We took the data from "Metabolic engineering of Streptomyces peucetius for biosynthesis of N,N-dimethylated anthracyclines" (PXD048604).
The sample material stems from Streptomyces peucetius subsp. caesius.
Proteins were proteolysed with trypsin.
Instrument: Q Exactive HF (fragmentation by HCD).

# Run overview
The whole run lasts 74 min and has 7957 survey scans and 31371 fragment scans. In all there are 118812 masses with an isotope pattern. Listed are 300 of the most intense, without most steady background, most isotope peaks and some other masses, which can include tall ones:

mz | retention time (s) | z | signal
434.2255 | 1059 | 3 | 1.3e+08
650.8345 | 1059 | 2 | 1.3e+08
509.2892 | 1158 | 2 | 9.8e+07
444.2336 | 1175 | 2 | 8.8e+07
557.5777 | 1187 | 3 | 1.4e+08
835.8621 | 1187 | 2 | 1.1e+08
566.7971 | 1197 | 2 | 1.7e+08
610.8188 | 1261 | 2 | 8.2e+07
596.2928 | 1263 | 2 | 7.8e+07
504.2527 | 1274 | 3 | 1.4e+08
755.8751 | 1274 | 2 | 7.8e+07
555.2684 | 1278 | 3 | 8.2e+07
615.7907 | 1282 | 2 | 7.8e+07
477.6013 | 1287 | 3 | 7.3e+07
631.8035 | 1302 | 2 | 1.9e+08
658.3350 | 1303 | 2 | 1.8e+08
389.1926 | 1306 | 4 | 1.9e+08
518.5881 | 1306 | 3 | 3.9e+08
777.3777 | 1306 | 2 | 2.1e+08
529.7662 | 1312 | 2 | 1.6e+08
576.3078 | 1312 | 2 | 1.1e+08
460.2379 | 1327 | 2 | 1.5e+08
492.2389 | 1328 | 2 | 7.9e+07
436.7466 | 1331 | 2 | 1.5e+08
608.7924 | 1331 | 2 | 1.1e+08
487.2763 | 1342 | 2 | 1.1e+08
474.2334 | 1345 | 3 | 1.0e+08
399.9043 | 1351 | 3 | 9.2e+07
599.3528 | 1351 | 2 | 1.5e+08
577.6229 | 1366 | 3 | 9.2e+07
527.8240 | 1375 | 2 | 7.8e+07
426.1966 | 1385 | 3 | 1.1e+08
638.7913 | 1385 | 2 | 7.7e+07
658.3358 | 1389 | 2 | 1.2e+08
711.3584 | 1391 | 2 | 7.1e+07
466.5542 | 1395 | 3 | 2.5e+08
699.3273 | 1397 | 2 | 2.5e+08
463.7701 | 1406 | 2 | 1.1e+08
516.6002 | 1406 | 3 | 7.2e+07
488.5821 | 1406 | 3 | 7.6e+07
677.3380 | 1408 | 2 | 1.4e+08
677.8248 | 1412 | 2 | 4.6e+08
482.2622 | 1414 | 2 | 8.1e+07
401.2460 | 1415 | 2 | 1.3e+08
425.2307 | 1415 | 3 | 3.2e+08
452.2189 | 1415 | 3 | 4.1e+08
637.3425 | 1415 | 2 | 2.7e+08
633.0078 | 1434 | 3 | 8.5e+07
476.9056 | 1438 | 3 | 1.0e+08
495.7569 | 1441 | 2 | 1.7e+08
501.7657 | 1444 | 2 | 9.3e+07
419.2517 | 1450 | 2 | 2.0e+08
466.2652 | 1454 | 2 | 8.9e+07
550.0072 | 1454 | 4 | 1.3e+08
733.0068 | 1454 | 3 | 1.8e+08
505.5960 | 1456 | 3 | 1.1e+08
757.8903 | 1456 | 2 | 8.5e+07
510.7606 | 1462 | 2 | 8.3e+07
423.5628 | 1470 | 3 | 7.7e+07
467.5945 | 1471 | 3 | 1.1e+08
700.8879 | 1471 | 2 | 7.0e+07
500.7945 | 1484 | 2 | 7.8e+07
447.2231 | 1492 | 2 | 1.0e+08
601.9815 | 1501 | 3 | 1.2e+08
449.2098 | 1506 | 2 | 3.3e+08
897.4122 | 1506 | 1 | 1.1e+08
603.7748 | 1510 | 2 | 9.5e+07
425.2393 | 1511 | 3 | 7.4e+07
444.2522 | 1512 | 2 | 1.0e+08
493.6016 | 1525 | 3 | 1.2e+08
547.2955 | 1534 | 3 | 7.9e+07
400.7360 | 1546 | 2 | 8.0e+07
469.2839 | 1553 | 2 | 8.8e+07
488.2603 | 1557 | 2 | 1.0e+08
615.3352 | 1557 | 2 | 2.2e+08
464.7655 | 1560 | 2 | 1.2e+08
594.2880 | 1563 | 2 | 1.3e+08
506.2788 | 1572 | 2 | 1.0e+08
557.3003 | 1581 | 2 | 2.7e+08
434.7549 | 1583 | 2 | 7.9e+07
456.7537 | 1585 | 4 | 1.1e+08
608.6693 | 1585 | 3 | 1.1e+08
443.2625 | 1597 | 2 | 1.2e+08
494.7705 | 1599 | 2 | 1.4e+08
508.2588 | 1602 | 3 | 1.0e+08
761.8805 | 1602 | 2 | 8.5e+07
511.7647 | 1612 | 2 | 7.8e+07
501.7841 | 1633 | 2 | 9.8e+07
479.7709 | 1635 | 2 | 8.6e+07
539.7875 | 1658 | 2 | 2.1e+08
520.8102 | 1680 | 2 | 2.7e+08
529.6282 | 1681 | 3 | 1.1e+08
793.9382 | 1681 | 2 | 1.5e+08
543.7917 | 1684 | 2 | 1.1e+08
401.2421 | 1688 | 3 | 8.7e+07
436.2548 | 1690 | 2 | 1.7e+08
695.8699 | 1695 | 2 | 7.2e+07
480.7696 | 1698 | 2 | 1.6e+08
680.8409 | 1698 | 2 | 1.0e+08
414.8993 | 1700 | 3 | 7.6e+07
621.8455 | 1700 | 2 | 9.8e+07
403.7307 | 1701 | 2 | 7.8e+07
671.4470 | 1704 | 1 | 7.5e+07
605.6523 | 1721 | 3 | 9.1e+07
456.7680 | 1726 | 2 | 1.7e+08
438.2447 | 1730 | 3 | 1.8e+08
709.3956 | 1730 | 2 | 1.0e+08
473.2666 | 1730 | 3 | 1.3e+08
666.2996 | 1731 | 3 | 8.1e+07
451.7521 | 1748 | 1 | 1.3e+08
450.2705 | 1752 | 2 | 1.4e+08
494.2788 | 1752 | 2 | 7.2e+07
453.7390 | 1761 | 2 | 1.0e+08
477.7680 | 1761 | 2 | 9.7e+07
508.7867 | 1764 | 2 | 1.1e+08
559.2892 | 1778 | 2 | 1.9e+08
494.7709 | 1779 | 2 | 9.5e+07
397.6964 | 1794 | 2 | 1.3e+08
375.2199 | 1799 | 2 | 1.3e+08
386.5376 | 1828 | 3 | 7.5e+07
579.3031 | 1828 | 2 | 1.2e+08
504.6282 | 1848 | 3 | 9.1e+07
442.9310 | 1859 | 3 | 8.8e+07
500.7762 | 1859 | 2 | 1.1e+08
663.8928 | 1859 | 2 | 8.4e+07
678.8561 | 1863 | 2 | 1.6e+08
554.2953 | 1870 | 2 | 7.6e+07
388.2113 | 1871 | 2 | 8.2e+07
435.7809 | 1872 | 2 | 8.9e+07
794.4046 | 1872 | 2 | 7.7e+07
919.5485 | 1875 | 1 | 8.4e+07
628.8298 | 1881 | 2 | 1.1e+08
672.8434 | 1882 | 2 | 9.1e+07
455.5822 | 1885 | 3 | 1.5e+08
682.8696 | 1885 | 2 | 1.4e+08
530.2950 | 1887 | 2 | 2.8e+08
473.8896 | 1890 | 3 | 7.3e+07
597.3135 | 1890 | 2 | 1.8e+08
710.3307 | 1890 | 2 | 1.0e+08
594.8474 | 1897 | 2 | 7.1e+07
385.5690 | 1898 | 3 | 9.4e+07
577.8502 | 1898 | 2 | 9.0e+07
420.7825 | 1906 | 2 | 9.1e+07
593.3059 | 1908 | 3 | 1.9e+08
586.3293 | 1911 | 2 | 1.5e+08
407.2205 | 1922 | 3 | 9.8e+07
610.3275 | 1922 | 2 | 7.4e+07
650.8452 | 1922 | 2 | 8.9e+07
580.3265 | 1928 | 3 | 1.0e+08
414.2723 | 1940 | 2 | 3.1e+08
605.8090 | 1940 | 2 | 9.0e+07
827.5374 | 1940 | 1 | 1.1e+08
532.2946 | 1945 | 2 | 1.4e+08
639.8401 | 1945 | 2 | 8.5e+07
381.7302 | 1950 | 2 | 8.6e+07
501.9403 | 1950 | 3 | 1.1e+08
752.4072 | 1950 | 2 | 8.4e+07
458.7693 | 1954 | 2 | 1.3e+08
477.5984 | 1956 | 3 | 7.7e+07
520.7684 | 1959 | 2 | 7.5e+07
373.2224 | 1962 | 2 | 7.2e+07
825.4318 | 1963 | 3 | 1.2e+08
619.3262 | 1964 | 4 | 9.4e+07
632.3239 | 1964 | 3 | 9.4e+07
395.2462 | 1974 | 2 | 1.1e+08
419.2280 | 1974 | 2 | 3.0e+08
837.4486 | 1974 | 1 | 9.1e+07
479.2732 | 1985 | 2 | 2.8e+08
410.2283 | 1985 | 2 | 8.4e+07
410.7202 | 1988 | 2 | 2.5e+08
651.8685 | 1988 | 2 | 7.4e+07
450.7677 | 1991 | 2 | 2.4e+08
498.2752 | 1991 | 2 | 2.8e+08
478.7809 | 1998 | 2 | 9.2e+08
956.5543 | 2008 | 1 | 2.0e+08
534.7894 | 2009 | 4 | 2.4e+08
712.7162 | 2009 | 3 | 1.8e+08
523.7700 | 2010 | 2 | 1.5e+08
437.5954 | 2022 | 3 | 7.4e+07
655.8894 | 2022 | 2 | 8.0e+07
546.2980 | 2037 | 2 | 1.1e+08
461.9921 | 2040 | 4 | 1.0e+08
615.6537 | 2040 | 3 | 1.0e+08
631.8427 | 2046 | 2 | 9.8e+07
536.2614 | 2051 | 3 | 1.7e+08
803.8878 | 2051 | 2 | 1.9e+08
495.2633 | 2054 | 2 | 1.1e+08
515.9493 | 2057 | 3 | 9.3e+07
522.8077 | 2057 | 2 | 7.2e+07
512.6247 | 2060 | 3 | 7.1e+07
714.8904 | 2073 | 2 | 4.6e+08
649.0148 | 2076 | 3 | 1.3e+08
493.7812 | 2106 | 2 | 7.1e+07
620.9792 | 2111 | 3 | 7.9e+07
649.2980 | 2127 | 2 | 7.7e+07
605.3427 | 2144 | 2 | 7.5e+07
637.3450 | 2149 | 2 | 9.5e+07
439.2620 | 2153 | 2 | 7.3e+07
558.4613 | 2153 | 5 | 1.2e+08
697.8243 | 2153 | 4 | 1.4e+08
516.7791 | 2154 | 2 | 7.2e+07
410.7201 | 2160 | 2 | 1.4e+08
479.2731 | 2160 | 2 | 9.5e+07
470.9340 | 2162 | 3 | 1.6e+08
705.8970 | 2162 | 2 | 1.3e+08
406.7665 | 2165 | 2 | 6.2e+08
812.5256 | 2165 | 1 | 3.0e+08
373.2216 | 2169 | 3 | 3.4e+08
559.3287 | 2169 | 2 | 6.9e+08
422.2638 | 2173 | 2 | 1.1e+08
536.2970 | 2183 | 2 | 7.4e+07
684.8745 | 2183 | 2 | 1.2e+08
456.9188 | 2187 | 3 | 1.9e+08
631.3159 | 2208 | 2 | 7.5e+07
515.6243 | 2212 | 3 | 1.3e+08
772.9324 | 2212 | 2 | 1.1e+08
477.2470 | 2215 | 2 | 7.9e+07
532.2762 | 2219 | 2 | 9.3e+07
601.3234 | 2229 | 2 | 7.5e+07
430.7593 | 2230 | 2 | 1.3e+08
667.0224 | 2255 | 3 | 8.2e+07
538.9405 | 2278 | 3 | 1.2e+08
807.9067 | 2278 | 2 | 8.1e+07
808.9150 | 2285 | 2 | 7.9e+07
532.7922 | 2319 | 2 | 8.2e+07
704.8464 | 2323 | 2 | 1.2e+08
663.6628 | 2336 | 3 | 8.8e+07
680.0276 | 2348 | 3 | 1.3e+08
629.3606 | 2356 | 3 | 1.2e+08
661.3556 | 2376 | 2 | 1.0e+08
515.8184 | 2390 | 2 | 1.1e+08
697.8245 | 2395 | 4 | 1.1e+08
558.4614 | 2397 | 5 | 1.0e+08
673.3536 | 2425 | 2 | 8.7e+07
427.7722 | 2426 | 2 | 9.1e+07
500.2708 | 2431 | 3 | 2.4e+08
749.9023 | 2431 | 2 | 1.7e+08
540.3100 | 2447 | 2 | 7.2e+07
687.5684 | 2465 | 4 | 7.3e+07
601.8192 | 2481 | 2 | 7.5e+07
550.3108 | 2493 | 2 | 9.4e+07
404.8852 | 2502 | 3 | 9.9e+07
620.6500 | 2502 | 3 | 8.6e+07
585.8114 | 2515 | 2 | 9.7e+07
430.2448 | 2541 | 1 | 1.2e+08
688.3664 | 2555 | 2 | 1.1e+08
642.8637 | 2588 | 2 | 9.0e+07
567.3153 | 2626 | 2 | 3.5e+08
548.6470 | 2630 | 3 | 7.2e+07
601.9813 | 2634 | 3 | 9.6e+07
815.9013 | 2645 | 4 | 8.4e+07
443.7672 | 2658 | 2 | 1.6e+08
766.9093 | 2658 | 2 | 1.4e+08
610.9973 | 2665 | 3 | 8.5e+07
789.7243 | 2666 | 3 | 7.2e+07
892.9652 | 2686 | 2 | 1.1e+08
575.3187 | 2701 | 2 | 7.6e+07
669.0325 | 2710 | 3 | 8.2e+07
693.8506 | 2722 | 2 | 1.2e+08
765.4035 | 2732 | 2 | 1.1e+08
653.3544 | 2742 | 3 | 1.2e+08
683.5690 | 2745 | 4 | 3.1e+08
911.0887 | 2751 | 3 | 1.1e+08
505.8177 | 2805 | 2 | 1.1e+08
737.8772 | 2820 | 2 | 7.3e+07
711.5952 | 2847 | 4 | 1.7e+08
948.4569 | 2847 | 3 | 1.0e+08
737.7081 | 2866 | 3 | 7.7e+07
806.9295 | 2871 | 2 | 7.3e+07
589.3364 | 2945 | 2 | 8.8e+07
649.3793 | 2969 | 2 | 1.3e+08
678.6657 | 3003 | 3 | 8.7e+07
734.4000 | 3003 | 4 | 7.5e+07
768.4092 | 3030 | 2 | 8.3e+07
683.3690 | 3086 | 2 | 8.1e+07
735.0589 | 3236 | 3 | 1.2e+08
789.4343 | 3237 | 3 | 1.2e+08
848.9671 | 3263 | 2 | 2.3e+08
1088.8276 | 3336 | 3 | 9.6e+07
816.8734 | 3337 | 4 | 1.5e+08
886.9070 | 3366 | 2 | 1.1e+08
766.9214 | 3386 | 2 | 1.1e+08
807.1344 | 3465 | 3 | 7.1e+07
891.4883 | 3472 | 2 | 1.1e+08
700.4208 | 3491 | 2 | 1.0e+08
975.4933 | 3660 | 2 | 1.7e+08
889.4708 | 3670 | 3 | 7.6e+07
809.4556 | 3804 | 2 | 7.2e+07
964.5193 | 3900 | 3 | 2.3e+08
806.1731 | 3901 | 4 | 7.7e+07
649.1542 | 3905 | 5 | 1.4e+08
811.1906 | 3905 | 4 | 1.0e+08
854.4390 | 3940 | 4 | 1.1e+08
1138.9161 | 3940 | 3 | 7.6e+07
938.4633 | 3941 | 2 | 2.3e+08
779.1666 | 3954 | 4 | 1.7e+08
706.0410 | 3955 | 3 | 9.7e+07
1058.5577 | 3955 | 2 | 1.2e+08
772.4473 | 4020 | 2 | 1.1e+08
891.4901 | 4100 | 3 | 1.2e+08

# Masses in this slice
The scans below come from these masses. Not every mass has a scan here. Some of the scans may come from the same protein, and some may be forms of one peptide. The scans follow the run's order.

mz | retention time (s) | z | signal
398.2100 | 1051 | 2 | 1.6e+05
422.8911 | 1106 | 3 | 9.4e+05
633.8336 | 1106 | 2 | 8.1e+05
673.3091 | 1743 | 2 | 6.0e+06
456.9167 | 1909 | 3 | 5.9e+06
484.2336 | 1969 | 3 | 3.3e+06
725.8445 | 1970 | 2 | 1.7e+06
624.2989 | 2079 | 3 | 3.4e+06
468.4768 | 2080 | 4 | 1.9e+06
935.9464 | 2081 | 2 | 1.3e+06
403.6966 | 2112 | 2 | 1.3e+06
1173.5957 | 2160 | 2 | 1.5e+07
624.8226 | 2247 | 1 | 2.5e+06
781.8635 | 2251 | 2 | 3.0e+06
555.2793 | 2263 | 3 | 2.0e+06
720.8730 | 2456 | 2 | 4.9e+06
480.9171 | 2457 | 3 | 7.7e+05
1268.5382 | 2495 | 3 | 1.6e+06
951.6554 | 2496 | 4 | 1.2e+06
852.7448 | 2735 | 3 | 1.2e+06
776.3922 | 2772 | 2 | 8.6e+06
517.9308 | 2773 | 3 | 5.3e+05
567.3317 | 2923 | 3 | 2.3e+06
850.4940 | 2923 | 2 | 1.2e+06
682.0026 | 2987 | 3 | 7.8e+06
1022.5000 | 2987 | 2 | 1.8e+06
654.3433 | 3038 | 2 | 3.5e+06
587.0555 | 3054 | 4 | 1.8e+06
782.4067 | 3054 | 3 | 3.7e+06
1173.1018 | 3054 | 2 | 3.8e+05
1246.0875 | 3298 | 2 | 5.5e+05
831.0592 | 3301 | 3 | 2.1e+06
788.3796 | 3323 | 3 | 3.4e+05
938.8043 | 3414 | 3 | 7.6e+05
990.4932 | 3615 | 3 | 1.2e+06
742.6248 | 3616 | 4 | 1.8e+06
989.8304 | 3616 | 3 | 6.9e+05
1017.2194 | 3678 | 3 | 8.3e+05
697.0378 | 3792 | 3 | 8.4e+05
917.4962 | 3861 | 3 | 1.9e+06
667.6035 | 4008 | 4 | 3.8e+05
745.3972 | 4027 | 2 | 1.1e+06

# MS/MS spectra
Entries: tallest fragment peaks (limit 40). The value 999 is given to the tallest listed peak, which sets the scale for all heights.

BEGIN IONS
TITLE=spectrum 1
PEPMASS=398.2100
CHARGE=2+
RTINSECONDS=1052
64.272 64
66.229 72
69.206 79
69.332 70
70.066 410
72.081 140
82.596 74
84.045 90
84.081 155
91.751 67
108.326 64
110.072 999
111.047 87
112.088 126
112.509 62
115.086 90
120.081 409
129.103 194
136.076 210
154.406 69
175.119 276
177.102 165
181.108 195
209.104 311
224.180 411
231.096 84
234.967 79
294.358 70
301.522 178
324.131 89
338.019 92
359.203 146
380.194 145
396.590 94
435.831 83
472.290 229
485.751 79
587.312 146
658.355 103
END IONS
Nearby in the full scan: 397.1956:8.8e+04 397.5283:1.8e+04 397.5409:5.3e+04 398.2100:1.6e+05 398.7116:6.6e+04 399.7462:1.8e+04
Top hit: HADLPSR - 0.99
Marked peaks:
110.07 imm. H
70.07 imm. P
209.10 b2
175.12 y1
472.29 y4
181.11 a2
359.20 y3
587.31 y5
112.09 imm. R-NH3
658.36 y6
324.13 b3

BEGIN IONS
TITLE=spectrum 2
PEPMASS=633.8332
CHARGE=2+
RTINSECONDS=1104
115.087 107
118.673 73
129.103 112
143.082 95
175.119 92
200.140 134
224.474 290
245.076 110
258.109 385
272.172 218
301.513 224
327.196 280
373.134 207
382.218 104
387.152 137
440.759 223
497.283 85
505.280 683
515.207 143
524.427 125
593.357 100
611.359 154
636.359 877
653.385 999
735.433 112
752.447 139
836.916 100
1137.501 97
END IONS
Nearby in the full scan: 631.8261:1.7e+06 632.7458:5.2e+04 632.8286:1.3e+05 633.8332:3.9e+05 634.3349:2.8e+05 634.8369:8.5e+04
Top hit: AADEQVPAGRPR - 0.99
Marked peaks:
653.39 y6
636.36 y6-NH3
505.28 y9++
258.11 b3
327.20 y6++
440.76 y8++
272.17 y2
373.13 int(DEQ)
515.21 b5
752.45 y7
387.15 b4
735.43 y7-NH3
245.08 int(DE)
115.09 a2
382.22 int(PAGR)
143.08 b2
175.12 y1

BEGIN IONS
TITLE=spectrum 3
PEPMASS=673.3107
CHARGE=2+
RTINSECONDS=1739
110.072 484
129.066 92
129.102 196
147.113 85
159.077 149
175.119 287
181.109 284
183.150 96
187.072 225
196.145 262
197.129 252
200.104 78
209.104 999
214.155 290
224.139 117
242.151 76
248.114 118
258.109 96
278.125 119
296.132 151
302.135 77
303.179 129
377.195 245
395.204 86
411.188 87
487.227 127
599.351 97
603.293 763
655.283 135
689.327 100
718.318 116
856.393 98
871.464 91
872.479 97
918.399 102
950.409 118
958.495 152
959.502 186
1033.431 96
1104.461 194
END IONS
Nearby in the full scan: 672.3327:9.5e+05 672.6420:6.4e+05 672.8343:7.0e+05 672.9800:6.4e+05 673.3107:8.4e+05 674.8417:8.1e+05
Top hit: QIADAEDPEAMR - 0.99
Marked peaks:
603.29 y5
214.16 a2
175.12 y1
377.20 y3
1104.46 y10
224.14 b2-H2O
718.32 y6
918.40 y8
258.11 int(ADA)
1033.43 y9
411.19 b4-NH3
242.15 b2

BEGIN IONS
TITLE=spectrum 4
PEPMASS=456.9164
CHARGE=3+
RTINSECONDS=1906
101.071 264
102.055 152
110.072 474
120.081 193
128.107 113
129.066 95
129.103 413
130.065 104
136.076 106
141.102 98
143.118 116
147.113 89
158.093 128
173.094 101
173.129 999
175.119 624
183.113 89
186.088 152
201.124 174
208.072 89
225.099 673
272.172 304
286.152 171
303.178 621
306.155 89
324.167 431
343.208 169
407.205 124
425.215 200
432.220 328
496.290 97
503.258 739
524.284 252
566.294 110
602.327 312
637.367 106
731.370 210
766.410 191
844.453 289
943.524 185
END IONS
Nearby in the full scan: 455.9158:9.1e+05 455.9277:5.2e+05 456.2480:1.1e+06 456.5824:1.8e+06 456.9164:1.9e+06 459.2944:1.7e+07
Top hit: TVSHVLEVAEQR with an M+1 precursor - 0.90
Marked peaks:
173.13 a2
503.26 y4
225.10 int(SH)
175.12 y1
303.18 y2
110.07 imm. H
324.17 int(VSH)
432.22 y3
602.33 y5
844.45 y7
101.07 imm. Q
524.28 b5
731.37 y6
425.22 b4
766.41 b7
943.52 y8
201.12 b2
286.15 y2-NH3
102.06 imm. E
158.09 y1-NH3
407.21 b4-H2O
637.37 b6
496.29 a5
183.11 b2-H2O
306.16 int(VSH-H2O)

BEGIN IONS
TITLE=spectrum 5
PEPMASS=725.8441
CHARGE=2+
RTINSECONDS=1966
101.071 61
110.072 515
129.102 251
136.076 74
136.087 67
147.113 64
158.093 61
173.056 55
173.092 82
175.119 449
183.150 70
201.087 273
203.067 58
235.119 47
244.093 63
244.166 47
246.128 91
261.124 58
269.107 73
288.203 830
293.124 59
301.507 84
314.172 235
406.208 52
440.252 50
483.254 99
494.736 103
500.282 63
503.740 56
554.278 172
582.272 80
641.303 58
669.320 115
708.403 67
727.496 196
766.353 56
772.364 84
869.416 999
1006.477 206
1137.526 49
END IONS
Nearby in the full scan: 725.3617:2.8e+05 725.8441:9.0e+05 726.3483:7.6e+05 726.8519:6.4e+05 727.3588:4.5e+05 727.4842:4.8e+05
Top hit: AELMHPYYAAER - 0.99
Marked peaks:
869.42 y7
110.07 imm. H
175.12 y1
201.09 b2
314.17 b3
1006.48 y8
554.28 a5
494.74 y8-H2O++
772.36 y6
173.09 a2
582.27 b5
136.08 imm. Y
269.11 int(MH)
158.09 y1-NH3
261.12 int(PY)
503.74 y8++
1137.53 y9
235.12 int(HP)

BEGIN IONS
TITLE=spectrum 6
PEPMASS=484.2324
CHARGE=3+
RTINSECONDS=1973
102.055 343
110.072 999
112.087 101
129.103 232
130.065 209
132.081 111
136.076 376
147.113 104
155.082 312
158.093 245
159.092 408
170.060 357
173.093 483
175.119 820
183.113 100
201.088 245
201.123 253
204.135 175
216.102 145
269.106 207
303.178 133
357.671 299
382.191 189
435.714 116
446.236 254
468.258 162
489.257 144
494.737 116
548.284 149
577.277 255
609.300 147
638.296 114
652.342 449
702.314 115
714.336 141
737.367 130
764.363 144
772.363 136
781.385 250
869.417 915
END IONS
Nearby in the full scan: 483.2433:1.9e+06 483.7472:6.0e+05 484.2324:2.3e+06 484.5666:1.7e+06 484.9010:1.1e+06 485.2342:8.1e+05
Same neutral mass as scan 5, in a different charge state and at about the same time. The peaks in common include scan 5's b2, y1, y6 and y7.
Top hit: AELMHPYYAAER - 0.99
Marked peaks:
110.07 imm. H
869.42 y7
175.12 y1
173.09 a2
136.08 imm. Y
102.06 imm. E
446.24 y4
158.09 y1-NH3
201.09 b2
269.11 int(MH)
382.19 int(LMH)
609.30 y5
772.36 y6
494.74 y8-H2O++
112.09 imm. R-NH3

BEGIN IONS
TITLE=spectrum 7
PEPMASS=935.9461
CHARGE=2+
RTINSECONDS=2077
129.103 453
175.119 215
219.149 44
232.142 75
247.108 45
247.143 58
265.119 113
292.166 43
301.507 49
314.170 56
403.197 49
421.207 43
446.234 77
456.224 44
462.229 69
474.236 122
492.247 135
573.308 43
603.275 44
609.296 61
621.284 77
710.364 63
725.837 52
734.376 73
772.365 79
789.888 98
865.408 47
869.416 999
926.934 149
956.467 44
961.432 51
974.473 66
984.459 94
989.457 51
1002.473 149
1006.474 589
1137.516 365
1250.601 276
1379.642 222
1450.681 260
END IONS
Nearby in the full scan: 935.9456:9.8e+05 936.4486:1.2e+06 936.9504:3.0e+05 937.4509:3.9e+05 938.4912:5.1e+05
Compared with scan 6, the neutral mass is about 420.20 Da heavier. Shared peaks include that scan's y1, y4, y5, y6 and y7. Moved by the same mass: that scan's b2 to 621.28 (b5 here).
Top hit: EYKAELMHPYYAAER - 0.99
Marked peaks:
869.42 y7
1006.47 y8
1137.52 y9
1250.60 y10
1450.68 y12
1379.64 y11
175.12 y1
926.93 parent-H2O++
1002.47 b8
492.25 b4
474.24 b4-H2O
265.12 a2
789.89 y13++
984.46 b8-H2O
772.37 y6
446.23 y4
621.28 b5
734.38 b6
974.47 a8
609.30 y5
314.17 int(AEL)
725.84 y12++
989.46 y8-NH3
403.20 b3-H2O
865.41 b7
603.28 b5-H2O
421.21 b3
292.17 int(YK)

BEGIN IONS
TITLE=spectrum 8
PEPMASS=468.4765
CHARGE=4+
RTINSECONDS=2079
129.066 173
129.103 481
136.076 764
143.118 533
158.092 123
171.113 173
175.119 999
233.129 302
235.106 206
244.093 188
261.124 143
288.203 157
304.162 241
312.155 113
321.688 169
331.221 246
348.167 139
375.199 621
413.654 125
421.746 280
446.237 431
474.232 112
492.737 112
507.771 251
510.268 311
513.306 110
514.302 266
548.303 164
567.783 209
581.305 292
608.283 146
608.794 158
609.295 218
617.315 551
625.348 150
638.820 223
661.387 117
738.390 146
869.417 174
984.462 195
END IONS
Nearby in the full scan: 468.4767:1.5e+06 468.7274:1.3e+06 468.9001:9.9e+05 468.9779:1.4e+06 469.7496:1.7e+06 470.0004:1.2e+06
Same neutral mass as scan 7, at another charge and at about the same time. Shared peaks include that scan's y1, y4, y5 and y7.
Top hit: EYKAELMHPYYAAER - 0.90
Marked peaks:
175.12 y1
136.08 imm. Y
375.20 y3
446.24 y4
304.16 y2
609.30 y5
984.46 b8-H2O
869.42 y7
158.09 y1-NH3
492.74 b8-H2O++
474.23 b4-H2O

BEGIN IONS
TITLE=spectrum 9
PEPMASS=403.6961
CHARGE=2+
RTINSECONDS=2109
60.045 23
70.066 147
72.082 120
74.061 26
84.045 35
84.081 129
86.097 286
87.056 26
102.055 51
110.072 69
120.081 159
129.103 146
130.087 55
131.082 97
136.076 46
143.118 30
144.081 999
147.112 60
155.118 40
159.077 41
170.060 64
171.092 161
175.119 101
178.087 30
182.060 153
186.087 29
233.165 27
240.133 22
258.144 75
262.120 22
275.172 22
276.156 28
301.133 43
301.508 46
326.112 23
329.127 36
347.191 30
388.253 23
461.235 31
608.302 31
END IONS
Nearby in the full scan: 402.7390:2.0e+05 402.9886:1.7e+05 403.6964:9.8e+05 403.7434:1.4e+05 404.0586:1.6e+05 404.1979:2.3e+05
Top hit: no confident match

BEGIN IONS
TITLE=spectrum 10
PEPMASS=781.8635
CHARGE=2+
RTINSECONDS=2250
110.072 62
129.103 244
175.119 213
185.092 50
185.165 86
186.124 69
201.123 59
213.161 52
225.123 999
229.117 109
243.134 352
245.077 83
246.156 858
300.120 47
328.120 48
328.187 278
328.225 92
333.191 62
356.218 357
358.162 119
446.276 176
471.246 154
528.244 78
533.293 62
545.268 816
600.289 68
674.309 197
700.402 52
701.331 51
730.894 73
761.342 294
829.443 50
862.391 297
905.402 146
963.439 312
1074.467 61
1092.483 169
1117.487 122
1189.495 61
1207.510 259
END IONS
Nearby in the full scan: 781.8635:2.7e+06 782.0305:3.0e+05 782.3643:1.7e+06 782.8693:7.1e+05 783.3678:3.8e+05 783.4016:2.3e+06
Top hit: (+42.01)-TVLDETTSEPSDAR - 0.99
Marked peaks:
225.12 b2-H2O
246.16 y2
545.27 y5
356.22 b3
243.13 b2
963.44 y9
862.39 y8
761.34 y7
328.19 int(VLD)
1207.51 y11
175.12 y1
674.31 y6
1092.48 y10
471.25 b4
358.16 int(LDE)
229.12 int(LD)
328.23 a3
185.17 int(VL-CO)
245.08 int(DE)
528.24 y5-NH3
600.29 b5
1074.47 y10-H2O
1189.50 y11-H2O
201.12 int(LD-CO)
213.16 int(VL)
701.33 b6
185.09 int(PS)
300.12 int(PSD)

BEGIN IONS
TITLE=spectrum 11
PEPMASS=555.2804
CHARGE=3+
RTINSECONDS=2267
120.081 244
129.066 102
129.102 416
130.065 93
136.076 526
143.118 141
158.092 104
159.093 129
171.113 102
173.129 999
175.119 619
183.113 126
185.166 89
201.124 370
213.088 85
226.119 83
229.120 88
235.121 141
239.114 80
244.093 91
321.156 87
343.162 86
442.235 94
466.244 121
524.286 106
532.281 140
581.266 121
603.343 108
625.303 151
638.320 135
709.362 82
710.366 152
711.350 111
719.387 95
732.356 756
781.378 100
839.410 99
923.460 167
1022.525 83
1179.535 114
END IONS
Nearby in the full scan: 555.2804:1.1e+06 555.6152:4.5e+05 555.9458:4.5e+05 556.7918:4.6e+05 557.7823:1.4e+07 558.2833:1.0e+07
Top hit: SLGARPQDEWSVYR - 0.90
Marked peaks:
173.13 a2
732.36 y12++
175.12 y1
136.08 imm. Y
201.12 b2
710.37 y5
143.12 int(LG-CO)
159.09 imm. W
183.11 b2-H2O
581.27 y9-H2O++
1179.54 y9
524.29 y4
158.09 y1-NH3
129.07 int(GA)
171.11 int(LG)
839.41 y6
244.09 int(QD)
321.16 y2-NH3
226.12 int(PQ)

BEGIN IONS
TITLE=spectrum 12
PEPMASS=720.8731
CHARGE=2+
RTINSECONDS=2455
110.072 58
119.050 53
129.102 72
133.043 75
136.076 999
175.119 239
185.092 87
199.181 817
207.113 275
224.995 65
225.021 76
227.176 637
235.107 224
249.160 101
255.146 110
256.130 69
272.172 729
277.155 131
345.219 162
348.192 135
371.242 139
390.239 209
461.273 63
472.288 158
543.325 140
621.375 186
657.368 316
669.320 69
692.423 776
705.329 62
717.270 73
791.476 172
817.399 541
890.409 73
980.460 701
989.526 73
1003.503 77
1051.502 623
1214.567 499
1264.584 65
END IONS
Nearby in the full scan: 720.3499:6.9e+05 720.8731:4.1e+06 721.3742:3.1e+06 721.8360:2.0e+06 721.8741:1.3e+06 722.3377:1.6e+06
Top hit: LLYAYC(+57.02)NATVPR - 0.99
Marked peaks:
136.08 imm. Y
199.18 a2
272.17 y2
980.46 y8
227.18 b2
1051.50 y9
817.40 y7
1214.57 y10
657.37 y6
207.11 int(YA-CO)
175.12 y1
235.11 int(YA)
390.24 b3
472.29 y4
543.33 y5
371.24 y3
348.19 int(LYA)
277.16 int(LY)
255.15 y2-NH3
249.16 int(LY-CO)
133.04 imm. C(cam)
461.27 b4

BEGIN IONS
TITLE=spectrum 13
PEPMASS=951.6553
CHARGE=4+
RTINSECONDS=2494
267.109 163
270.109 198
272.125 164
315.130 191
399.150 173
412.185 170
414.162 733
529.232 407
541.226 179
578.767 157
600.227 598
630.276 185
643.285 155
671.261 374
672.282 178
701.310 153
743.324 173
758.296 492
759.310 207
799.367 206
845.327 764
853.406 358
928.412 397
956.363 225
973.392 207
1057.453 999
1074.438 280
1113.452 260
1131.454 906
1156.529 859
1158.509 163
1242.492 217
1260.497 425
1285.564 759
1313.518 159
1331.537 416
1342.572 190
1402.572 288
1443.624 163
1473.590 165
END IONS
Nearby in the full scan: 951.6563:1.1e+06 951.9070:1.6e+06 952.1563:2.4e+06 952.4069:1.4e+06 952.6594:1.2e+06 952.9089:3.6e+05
Top hit: NAEAGREAEEVEGTEEAGAETAEAAAEGTQSSAGEHEE - 0.99
Marked peaks:
1057.45 b10
1131.45 y11
1156.53 b11
845.33 y8
1285.56 b12
414.16 y3
600.23 y5
758.30 y7
1260.50 y12
1331.54 y13
529.23 b10++
928.41 b9
671.26 y6
1402.57 y14
1074.44 y10
1113.45 y11-H2O
956.36 y9-NH3
1242.49 y12-H2O
973.39 y9
799.37 b8
315.13 b3
1342.57 b13
272.13 int(AEA)
1443.62 b14
267.11 int(EH)
1313.52 y13-H2O
578.77 b11++
643.29 b12++

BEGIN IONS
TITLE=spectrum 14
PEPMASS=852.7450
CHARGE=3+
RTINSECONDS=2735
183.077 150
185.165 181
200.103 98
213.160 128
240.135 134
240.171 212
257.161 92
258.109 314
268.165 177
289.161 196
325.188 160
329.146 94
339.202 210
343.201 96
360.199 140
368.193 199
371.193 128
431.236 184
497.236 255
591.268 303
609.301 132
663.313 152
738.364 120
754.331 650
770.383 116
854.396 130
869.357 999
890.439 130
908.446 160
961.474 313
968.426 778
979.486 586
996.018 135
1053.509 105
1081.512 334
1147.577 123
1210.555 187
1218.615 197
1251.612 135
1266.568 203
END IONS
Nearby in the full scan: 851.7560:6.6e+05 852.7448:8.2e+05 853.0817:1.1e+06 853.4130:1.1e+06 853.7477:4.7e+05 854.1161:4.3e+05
Top hit: EAGITVEHAAPAAQELVDYC(+57.02)AAGGR - 0.99
Marked peaks:
869.36 y8
968.43 y9
754.33 y7
979.49 b10
1081.51 y10
258.11 b3
961.47 b10-H2O
591.27 y6
497.24 int(PAAQE)
368.19 int(PAAQ)
1218.62 b13
289.16 y3
1210.56 y11
431.24 y5
185.17 int(LV-CO)
908.45 b9
183.08 b2-H2O
360.20 y4
240.14 int(AAP)
890.44 b9-H2O
213.16 int(LV)
371.19 b4
1147.58 b12
738.36 b15++
200.10 int(AQ)
343.20 a4
329.15 int(AQE)

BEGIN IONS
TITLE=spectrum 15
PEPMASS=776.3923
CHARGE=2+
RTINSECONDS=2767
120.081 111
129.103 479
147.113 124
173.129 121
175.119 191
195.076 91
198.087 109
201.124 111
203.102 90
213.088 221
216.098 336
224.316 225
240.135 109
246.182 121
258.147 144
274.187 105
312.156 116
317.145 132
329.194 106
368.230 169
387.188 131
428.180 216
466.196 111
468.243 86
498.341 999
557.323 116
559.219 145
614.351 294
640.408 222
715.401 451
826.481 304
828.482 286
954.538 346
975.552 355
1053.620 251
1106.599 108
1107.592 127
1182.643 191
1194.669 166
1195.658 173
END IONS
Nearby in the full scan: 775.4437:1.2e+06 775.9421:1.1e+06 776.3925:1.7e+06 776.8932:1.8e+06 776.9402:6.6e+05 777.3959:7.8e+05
Top hit: ETSQMFITGPDVVK - 0.99
Marked peaks:
129.10 y1-H2O
715.40 y7
975.55 y9
614.35 y6
828.48 y8
213.09 b2-H2O
428.18 b4-H2O
559.22 b5-H2O
317.15 int(TSQ)
147.11 y1
246.18 y2
557.32 y5
312.16 int(PDV)
120.08 imm. F
1106.60 y10
203.10 a2
Further peaks fit a co-eluting peptide: IGSIEVQGEGPLVVR [z=2] - y1 175.12, b3 258.15, y2 274.19, y8 826.48, y9 954.54, y11 1182.64

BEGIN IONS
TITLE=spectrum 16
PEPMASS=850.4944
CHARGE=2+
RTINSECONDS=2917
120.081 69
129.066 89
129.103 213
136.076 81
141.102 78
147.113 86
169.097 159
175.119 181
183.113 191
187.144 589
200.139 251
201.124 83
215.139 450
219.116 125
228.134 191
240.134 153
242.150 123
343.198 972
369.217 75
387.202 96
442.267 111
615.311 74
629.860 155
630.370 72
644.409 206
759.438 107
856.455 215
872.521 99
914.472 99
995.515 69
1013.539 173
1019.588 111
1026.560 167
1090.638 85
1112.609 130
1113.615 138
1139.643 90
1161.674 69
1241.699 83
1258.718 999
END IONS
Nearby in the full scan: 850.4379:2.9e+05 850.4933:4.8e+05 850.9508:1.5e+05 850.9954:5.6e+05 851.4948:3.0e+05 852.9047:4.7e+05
Top hit: TLQVPAAFIDGNKVVK - 0.99
Marked peaks:
1258.72 y12
343.20 b3
187.14 a2
215.14 b2
200.14 int(QV-CO)
129.10 y1-H2O
644.41 y6
228.13 int(QV)
169.10 int(PA)
629.86 y12++
240.13 int(PAA)
242.15 int(LQ)
442.27 b4
1019.59 y9
759.44 y7
872.52 y8
387.20 int(PAAF)
147.11 y1
1241.70 y12-NH3
141.10 int(PA-CO)
615.31 int(PAAFID)
120.08 imm. F
1161.67 y11

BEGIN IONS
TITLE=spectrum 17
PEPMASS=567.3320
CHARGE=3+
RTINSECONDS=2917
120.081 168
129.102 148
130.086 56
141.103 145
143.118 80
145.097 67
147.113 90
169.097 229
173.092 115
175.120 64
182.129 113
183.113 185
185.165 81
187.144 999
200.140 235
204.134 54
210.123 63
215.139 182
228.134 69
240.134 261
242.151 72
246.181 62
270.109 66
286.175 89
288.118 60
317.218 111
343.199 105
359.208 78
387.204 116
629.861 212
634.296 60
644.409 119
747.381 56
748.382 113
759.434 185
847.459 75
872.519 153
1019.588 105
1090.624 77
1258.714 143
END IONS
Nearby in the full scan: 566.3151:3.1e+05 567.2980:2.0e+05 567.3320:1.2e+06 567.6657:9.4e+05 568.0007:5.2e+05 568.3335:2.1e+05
Same neutral mass as scan 16, at another charge and at about the same time. The peaks in common include that scan's b3, y1, y6, y7, y8, y9, y12 and y12++.
Top hit: TLQVPAAFIDGNKVVK - 0.99
Marked peaks:
187.14 a2
240.13 int(PAA)
200.14 int(QV-CO)
169.10 int(PA)
629.86 y12++
759.43 y7
215.14 b2
120.08 imm. F
872.52 y8
129.10 y1-H2O
141.10 int(PA-CO)
1258.71 y12
644.41 y6
387.20 int(PAAF)
343.20 b3
1019.59 y9
147.11 y1
1090.62 y10
242.15 int(LQ)
228.13 int(QV)
246.18 y2
130.09 y1-NH3

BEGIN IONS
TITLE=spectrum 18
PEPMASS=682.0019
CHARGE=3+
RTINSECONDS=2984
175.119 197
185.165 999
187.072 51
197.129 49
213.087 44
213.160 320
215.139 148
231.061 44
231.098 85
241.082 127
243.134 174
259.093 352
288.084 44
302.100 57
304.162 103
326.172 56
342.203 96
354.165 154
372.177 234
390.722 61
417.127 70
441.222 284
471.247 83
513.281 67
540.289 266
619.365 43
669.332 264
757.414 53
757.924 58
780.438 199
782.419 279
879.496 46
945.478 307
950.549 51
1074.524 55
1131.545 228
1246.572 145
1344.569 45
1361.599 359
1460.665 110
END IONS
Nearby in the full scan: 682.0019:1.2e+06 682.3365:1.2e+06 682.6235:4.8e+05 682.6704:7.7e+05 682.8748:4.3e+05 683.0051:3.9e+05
Top hit: VIEELVDDGEYLEVHER - 0.70 / VIEEIVDDGEYLEVHER - 0.25
These differ only by I and L, which have the same mass.
Marked peaks (top candidate):
185.17 a2
1361.60 y11
259.09 int(EE)
213.16 b2
945.48 y7
441.22 y3
782.42 y6
540.29 y4
669.33 y5
372.18 int(IEE)
1131.55 y9
175.12 y1
243.13 int(IE)
354.17 int(IEE-H2O)
215.14 int(IE-CO)
1246.57 y10
241.08 int(EE-H2O)
1460.67 y12
304.16 y2
342.20 b3
231.10 int(EE-CO)
471.25 b4
417.13 int(DDGE)
302.10 int(DGE)
1074.52 y8
187.07 int(GE)
1344.57 y11-NH3
288.08 int(DDG)
231.06 int(DD)

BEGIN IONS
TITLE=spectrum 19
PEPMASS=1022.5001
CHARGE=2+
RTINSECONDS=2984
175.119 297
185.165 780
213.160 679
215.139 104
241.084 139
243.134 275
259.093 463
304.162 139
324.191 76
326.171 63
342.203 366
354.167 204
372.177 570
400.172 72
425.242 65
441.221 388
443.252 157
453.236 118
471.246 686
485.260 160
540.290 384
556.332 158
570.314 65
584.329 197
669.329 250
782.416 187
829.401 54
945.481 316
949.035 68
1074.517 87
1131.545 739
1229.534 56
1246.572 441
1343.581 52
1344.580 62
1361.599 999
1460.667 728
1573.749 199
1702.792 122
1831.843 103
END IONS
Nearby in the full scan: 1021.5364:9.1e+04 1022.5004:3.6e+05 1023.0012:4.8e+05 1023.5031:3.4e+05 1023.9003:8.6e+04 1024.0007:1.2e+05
Top hit: VIEELVDDGEYLEVHER - 0.70 / VIEEIVDDGEYLEVHER - 0.25
These differ only by I and L, which have the same mass.
Marked peaks (top candidate):
1361.60 y11
185.17 a2
1131.55 y9
1460.67 y12
471.25 b4
213.16 b2
372.18 int(IEE)
259.09 int(EE)
1246.57 y10
441.22 y3
540.29 y4
342.20 b3
945.48 y7
175.12 y1
243.13 int(IE)
669.33 y5
354.17 int(IEE-H2O)
1573.75 y13
584.33 b5
782.42 y6
485.26 int(IEEL)
556.33 a5
443.25 a4
241.08 int(EE-H2O)
304.16 y2
1702.79 y14
453.24 b4-H2O
215.14 int(IE-CO)
1831.84 y15
1074.52 y8
324.19 b3-H2O
1344.58 y11-NH3
1229.53 y10-NH3
1343.58 y11-H2O

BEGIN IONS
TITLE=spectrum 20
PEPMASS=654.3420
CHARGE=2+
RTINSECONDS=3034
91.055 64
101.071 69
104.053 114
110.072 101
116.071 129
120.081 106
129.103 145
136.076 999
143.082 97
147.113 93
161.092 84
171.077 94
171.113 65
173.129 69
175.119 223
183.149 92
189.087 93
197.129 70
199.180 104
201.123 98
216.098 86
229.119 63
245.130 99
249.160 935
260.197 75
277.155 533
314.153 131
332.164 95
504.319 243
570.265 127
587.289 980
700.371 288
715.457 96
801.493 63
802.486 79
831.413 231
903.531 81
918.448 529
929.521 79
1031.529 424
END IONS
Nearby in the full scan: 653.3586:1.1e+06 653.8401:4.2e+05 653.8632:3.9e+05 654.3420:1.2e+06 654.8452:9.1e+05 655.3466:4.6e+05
Top hit: YLLSMLPSNNR - 0.99
Marked peaks:
136.08 imm. Y
587.29 y5
249.16 a2
277.16 b2
918.45 y8
1031.53 y9
700.37 y6
831.41 y7
175.12 y1
314.15 int(LSM-H2O)
570.27 y5-NH3
104.05 imm. M
245.13 int(ML)
201.12 int(LS)
332.16 int(LSM)
173.13 int(LS-CO)

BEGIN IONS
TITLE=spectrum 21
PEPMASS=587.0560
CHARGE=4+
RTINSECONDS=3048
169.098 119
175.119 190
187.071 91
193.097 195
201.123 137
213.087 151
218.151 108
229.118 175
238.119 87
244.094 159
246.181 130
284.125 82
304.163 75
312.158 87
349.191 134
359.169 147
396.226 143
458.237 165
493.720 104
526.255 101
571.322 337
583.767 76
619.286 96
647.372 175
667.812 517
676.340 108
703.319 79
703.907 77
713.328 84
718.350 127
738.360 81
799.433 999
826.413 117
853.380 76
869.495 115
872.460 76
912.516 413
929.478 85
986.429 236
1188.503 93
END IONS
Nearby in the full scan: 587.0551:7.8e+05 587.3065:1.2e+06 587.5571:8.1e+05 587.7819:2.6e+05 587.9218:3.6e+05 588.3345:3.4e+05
Top hit: RSDVLLDLVPADGNRPYDMAK - 0.99
Marked peaks:
799.43 b7
667.81 y12++
912.52 b8
571.32 b5
229.12 int(LD)
458.24 b4
244.09 int(ADG)
359.17 b3
201.12 y2-NH3
349.19 y3
169.10 int(PA)
218.15 y2
526.26 y9++
619.29 y11++
187.07 int(AD)
284.13 int(PAD)
583.77 y10++

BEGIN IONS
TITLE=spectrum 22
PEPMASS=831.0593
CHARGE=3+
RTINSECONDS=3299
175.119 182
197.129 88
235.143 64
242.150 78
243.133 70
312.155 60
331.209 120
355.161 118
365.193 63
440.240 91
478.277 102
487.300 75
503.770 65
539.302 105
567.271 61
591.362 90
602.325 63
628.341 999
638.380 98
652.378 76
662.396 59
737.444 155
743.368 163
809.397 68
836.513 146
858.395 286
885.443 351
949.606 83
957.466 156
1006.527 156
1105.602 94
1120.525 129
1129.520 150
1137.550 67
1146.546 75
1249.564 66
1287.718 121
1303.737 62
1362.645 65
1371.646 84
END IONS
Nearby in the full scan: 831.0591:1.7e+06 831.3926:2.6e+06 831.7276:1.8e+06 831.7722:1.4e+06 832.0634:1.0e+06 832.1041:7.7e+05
Top hit: GGYDAVLC(+57.02)HGVLEYVDDPAEGVR - 0.90
Marked peaks:
628.34 y6
858.40 y8
175.12 y1
743.37 y7
957.47 y9
1129.52 b11
1120.53 y10
331.21 y3
355.16 int(PAEG)
1371.65 b13
243.13 int(LE)
1249.56 y11
1362.65 y12

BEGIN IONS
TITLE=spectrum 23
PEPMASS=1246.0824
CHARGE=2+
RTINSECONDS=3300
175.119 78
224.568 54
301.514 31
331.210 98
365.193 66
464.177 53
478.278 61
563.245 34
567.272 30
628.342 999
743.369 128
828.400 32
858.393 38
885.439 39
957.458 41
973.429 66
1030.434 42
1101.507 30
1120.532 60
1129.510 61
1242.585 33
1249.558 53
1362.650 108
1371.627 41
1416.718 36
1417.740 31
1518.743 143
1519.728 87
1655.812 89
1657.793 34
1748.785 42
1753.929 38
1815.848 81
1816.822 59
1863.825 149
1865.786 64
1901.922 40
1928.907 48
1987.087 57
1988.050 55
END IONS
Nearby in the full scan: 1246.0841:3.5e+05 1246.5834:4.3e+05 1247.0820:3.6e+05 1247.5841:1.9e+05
Same neutral mass as scan 22, in a different charge state and at about the same time. Recurring here: that scan's y3, y6, y7, y8, y9, y10, y11 and y12.
Top hit: GGYDAVLC(+57.02)HGVLEYVDDPAEGVR - 0.99
Marked peaks:
628.34 y6
1863.83 b17
1518.74 y14
743.37 y7
1362.65 y12
331.21 y3
1655.81 y15
1815.85 y16
175.12 y1
973.43 b9
1129.51 b11
1120.53 y10
464.18 b5
1249.56 y11
1928.91 y17
1030.43 b10
1748.79 b16
957.46 y9
1371.63 b13
858.39 y8
563.25 b6
1242.59 b12
828.40 y15++
1101.51 a11

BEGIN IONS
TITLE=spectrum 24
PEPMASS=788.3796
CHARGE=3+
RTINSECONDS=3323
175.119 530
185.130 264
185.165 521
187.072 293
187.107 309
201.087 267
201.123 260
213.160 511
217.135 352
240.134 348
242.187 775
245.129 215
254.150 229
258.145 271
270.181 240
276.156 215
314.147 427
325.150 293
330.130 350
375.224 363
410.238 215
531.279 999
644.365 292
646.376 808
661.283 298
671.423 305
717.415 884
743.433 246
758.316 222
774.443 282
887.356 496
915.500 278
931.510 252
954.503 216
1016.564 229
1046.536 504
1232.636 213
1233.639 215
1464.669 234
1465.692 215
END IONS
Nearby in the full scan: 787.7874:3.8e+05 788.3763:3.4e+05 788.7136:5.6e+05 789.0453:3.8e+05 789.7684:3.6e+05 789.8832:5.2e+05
Top hit: IAEEDAEEPFSVDDVAGTIVEK - 0.90
Marked peaks:
717.42 y7
646.38 y6
1046.54 y10
887.36 b8
375.22 y3
330.13 int(AEE)
661.28 int(PFSVDD)
258.15 y2-H2O
185.13 b2
931.51 y9
758.32 b7
276.16 y2
1233.64 y12 iso1
1232.64 y12

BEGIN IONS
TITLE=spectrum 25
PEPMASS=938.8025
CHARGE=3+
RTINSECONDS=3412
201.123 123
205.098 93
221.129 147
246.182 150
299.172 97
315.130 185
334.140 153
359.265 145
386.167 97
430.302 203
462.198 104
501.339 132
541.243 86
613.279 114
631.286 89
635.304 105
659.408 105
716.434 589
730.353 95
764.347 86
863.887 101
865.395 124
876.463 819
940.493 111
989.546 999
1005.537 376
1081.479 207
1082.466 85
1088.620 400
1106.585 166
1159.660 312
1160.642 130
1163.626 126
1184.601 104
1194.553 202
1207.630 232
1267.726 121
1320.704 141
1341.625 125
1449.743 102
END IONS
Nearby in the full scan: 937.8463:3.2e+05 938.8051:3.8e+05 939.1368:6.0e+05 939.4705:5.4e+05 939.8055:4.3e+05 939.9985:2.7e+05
Top hit: unassigned

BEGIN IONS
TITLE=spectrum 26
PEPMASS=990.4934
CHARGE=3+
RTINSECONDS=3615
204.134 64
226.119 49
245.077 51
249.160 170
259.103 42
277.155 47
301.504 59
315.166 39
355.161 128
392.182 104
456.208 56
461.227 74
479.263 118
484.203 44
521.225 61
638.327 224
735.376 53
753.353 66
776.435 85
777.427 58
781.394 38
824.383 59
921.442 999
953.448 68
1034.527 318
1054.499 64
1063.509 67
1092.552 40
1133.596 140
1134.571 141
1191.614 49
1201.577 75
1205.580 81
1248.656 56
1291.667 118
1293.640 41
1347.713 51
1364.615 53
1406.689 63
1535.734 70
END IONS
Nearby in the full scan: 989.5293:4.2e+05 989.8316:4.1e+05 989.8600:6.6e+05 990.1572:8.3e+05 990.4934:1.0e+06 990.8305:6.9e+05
Top hit: LYDEWDKLAAKVEDGTVLPADAAAYSR with an M+2 precursor - 0.90
Marked peaks:
921.44 y9
1034.53 y10
638.33 y6
249.16 a2
1133.60 y11
355.16 int(PADA)
1291.67 y13
392.18 b3
1205.58 b10
461.23 y9++
1535.73 y15
1063.51 b8
753.35 y7
1406.69 y14
521.23 b4
824.38 y8
245.08 int(DE)
277.16 b2
781.39 b13++

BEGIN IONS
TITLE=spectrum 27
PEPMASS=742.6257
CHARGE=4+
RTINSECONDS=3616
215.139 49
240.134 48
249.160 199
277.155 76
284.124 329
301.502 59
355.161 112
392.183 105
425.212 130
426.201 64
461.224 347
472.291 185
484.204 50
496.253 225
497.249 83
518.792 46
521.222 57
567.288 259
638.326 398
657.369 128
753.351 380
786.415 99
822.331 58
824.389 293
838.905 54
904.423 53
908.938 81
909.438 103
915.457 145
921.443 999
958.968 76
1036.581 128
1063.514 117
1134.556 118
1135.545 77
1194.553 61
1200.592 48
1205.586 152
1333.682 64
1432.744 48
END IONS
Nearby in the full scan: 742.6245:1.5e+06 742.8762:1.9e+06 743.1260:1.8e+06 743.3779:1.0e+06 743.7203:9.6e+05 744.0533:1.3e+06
Top hit: LYDEWDKLAAKVEDGTVLPADAAAYSR - 0.99
Marked peaks:
921.44 y9
638.33 y6
753.35 y7
461.22 y9++
284.12 int(PAD)
824.39 y8
567.29 y5
496.25 y4
249.16 a2
1205.59 b10
425.21 y3
1134.56 b9
1063.51 b8
355.16 int(PADA)
392.18 b3
909.44 b16-NH3++
908.94 b16-H2O++
958.97 b17-NH3++
277.16 b2
426.20 int(PADAA)
1333.68 b11
822.33 b6
521.22 b4
838.91 b14++
904.42 y9-NH3
1432.74 b12

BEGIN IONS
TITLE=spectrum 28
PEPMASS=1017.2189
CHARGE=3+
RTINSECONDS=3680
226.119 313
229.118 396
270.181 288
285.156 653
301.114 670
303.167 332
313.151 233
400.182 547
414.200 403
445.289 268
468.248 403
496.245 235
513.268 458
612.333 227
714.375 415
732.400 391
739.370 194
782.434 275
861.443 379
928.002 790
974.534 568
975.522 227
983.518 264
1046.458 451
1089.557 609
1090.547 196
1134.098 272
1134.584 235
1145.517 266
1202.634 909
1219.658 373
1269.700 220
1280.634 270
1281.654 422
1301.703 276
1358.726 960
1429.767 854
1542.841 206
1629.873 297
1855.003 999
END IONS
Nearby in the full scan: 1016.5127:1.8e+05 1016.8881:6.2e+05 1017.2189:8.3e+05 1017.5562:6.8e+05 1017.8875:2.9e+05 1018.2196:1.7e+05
Top hit: LDGQVVGIVANQPQSLAGVLDIEASEKAAR with an M+1 precursor - 0.90 / LDGQVVGIVAN(+0.98)QPQSLAGVLDIEASEKAAR - 0.05
Either deamidation, or the instrument picked a heavier isotope.
Marked peaks (top candidate):
1855.00 y18
1358.73 y13
1202.63 y11
1429.77 y14
928.00 y18++
301.11 int(DGQ)
285.16 int(GQV)
1089.56 y10
974.53 y9
400.18 int(DGQV)
513.27 b5
414.20 b4
229.12 b2
732.40 y7
861.44 y8
226.12 int(QP)
1629.87 y16
270.18 int(VGI)
1301.70 y12
782.43 b8
1134.10 y22++
445.29 y4
983.52 y19-NH3++
496.25 b5-NH3
313.15 int(PQS)
612.33 b6
1542.84 y15

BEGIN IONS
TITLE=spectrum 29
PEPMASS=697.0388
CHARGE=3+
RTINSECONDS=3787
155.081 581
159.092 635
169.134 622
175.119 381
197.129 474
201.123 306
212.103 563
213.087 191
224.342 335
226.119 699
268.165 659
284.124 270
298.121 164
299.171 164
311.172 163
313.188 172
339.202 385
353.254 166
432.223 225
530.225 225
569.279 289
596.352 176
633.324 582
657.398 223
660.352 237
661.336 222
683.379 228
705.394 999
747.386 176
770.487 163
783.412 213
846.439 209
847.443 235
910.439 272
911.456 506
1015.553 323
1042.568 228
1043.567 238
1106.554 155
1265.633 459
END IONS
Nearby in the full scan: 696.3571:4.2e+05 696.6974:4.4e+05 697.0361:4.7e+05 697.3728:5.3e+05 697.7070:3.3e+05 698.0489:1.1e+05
Top hit: VAPGLLSWPAWQTLHAADR - 0.90
Marked peaks:
226.12 int(APG)
268.17 b3
159.09 imm. W
633.32 y11++
911.46 y8
1265.63 y11
339.20 int(APGL)
175.12 y1
569.28 y5
432.22 y4
783.41 y7

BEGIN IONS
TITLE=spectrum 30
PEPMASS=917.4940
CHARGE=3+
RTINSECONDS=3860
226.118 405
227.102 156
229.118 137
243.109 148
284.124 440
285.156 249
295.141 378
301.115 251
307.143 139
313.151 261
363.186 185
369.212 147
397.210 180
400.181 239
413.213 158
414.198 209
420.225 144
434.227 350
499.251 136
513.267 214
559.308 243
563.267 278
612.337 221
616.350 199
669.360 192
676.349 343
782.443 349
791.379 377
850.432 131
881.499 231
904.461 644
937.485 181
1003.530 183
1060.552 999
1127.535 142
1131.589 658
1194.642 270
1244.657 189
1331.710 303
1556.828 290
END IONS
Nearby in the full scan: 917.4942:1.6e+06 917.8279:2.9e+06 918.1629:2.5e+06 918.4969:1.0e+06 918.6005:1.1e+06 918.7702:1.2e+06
Top hit: LDGQVVGIVANQPQSLAGVLDIEASEK - 0.99
Marked peaks:
1060.55 y10
1131.59 y11
904.46 y8
226.12 int(QP)
295.14 int(PQS-H2O)
791.38 y7
434.23 y4
782.44 b8
676.35 y6
1331.71 y13
1556.83 y15
563.27 y5
1194.64 b12
313.15 int(PQS)
301.12 int(DGQ)
285.16 int(GQV)
400.18 int(DGQV)
881.50 b9
612.34 b6
513.27 b5
414.20 b4
669.36 b7
1244.66 y12
363.19 y3
1003.53 y9
413.21 int(VANQ)
243.11 int(NQ)
229.12 b2

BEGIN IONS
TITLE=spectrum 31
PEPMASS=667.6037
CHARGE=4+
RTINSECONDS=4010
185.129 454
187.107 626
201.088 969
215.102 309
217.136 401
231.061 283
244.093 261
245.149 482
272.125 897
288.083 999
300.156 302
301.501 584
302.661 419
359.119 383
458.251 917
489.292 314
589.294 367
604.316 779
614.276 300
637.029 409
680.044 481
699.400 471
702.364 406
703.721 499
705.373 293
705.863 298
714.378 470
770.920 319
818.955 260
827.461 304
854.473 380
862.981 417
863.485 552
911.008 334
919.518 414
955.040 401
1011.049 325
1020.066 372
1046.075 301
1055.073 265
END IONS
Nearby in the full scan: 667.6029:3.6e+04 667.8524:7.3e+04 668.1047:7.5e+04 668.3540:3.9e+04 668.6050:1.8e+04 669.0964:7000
Top hit: TAGDDVAEALALLGIRPVWDDASRR - 0.90
Marked peaks:
288.08 int(GDD)
201.09 int(AE)
272.13 int(AEA)
604.32 y5
187.11 int(DV-CO)
863.49 y15++ iso1
703.72 y19+++
245.15 y4++
680.04 y18+++
714.38 y12++
185.13 int(AL)
302.66 y5++
862.98 y15++
919.52 y16++
637.03 y17+++
955.04 y17++
359.12 int(AGDD)
854.47 y15-NH3++
911.01 y16-NH3++
1011.05 y18-NH3++
770.92 y13++
489.29 y4
215.10 int(DV)
827.46 y14++
300.16 int(VAE)
1046.08 y19-H2O++
705.86 y12-NH3++
705.37 y12-H2O++
231.06 int(DD)
1055.07 y19++
244.09 int(AGD)
818.96 y14-NH3++

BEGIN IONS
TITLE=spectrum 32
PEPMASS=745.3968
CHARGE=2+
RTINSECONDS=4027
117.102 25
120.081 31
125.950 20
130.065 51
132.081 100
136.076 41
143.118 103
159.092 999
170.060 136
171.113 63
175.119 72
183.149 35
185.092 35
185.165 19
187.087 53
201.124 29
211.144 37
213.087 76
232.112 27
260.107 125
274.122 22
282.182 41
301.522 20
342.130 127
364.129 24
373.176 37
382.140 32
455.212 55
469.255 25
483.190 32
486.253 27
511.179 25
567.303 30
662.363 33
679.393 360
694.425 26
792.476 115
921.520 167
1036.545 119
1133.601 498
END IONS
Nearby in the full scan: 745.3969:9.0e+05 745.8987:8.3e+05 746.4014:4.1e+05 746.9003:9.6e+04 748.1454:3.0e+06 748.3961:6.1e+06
Top hit: AVWPDELPLFFR - 0.99
Marked peaks:
159.09 imm. W
1133.60 y9
679.39 y5
921.52 y7
342.13 int(PDE)
1036.55 y8
792.48 y6
143.12 a2
213.09 int(PD)
175.12 y1
171.11 b2
455.21 int(PDEL)
211.14 int(LP)
183.15 int(LP-CO)
185.09 int(PD-CO)
662.36 y5-NH3
120.08 imm. F
567.30 y9++
469.26 y3

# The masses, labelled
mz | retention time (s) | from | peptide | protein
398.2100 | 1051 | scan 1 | HADLPSR | Acyl-CoA carboxylase subunit beta (A0ABY6IC74)
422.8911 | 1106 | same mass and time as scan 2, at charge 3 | AADEQVPAGRPR | -
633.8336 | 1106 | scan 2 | AADEQVPAGRPR | -
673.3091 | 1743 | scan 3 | QIADAEDPEAMR | Acyl-CoA carboxylase subunit beta (A0ABY6IC74)
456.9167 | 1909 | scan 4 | TVSHVLEVAEQR with an M+1 precursor | -
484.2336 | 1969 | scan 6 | AELMHPYYAAER | Acyl-CoA carboxylase subunit beta (A0ABY6IC74)
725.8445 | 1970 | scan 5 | AELMHPYYAAER | Acyl-CoA carboxylase subunit beta (A0ABY6IC74)
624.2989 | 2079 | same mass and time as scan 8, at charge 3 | EYKAELMHPYYAAER | Acyl-CoA carboxylase subunit beta (A0ABY6IC74)
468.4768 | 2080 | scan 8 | EYKAELMHPYYAAER | Acyl-CoA carboxylase subunit beta (A0ABY6IC74)
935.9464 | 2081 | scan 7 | EYKAELMHPYYAAER | Acyl-CoA carboxylase subunit beta (A0ABY6IC74)
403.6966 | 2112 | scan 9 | unknown | -
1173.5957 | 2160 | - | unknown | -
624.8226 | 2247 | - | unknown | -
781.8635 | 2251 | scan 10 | (+42.01)-TVLDETTSEPSDAR | Acyl-CoA carboxylase subunit beta (A0ABY6IC74)
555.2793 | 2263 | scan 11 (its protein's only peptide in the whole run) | SLGARPQDEWSVYR | GNAT family N-acetyltransferase (A0ABY6I7G1) (rests on one peptide)
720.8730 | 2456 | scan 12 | LLYAYC(+57.02)NATVPR | Acyl-CoA carboxylase subunit beta (A0ABY6IC74)
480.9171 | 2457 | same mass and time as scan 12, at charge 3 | LLYAYC(+57.02)NATVPR | Acyl-CoA carboxylase subunit beta (A0ABY6IC74)
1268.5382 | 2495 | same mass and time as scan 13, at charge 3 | NAEAGREAEEVEGTEEAGAETAEAAAEGTQSSAGEHEE | -
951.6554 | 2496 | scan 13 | NAEAGREAEEVEGTEEAGAETAEAAAEGTQSSAGEHEE | -
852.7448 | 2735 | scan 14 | EAGITVEHAAPAAQELVDYC(+57.02)AAGGR | Nucleoside triphosphate pyrophosphohydrolase (A0ABY6I6B1)
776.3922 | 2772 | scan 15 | ETSQMFITGPDVVK | a variant or close relative of Acyl-CoA carboxylase subunit beta (A0ABY6IC74)
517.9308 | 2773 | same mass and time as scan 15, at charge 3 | ETSQMFITGPDVVK | a variant or close relative of Acyl-CoA carboxylase subunit beta (A0ABY6IC74)
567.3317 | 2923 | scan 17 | TLQVPAAFIDGNKVVK | -
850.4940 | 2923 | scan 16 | TLQVPAAFIDGNKVVK | -
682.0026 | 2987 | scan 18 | VIEELVDDGEYLEVHER (I or L uncertain) | Acyl-CoA carboxylase subunit beta (A0ABY6IC74)
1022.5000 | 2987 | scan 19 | VIEELVDDGEYLEVHER (I or L uncertain) | Acyl-CoA carboxylase subunit beta (A0ABY6IC74)
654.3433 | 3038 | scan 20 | YLLSMLPSNNR | Acyl-CoA carboxylase subunit beta (A0ABY6IC74)
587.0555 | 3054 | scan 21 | RSDVLLDLVPADGNRPYDMAK | Acyl-CoA carboxylase subunit beta (A0ABY6IC74)
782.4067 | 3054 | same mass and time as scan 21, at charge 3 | RSDVLLDLVPADGNRPYDMAK | Acyl-CoA carboxylase subunit beta (A0ABY6IC74)
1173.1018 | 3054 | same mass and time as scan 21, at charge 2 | RSDVLLDLVPADGNRPYDMAK | Acyl-CoA carboxylase subunit beta (A0ABY6IC74)
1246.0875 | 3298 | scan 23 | GGYDAVLC(+57.02)HGVLEYVDDPAEGVR | -
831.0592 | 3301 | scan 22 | GGYDAVLC(+57.02)HGVLEYVDDPAEGVR | -
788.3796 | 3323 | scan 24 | IAEEDAEEPFSVDDVAGTIVEK | -
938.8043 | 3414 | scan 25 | unknown | -
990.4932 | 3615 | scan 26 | LYDEWDKLAAKVEDGTVLPADAAAYSR with an M+2 precursor | -
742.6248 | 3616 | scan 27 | LYDEWDKLAAKVEDGTVLPADAAAYSR | -
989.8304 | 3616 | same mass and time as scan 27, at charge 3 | LYDEWDKLAAKVEDGTVLPADAAAYSR | -
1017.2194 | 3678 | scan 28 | LDGQVVGIVANQPQSLAGVLDIEASEKAAR with an M+1 precursor | Acyl-CoA carboxylase subunit beta (A0ABY6IC74)
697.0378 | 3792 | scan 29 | VAPGLLSWPAWQTLHAADR | Nucleoside triphosphate pyrophosphohydrolase (A0ABY6I6B1)
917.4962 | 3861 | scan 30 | LDGQVVGIVANQPQSLAGVLDIEASEK | Acyl-CoA carboxylase subunit beta (A0ABY6IC74)
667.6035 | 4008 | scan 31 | TAGDDVAEALALLGIRPVWDDASRR | -
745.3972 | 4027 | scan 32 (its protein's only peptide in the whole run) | AVWPDELPLFFR | NADH:flavin oxidoreductase/NADH oxidase (A0ABY6I439) (rests on one peptide)

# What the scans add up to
- Scans 1, 3, 5, 6, 7, 8, 10, 12, 15, 18, 19, 20, 21, 28 and 30: 12 peptides of Acyl-CoA carboxylase subunit beta (OGH68_26200, A0ABY6IC74) or of its close relatives.
- Scans 14 and 29: 2 peptides of Nucleoside triphosphate pyrophosphohydrolase (OGH68_14275, A0ABY6I6B1). These scans cover residues 20-38 and 54-78 of its 328 residues.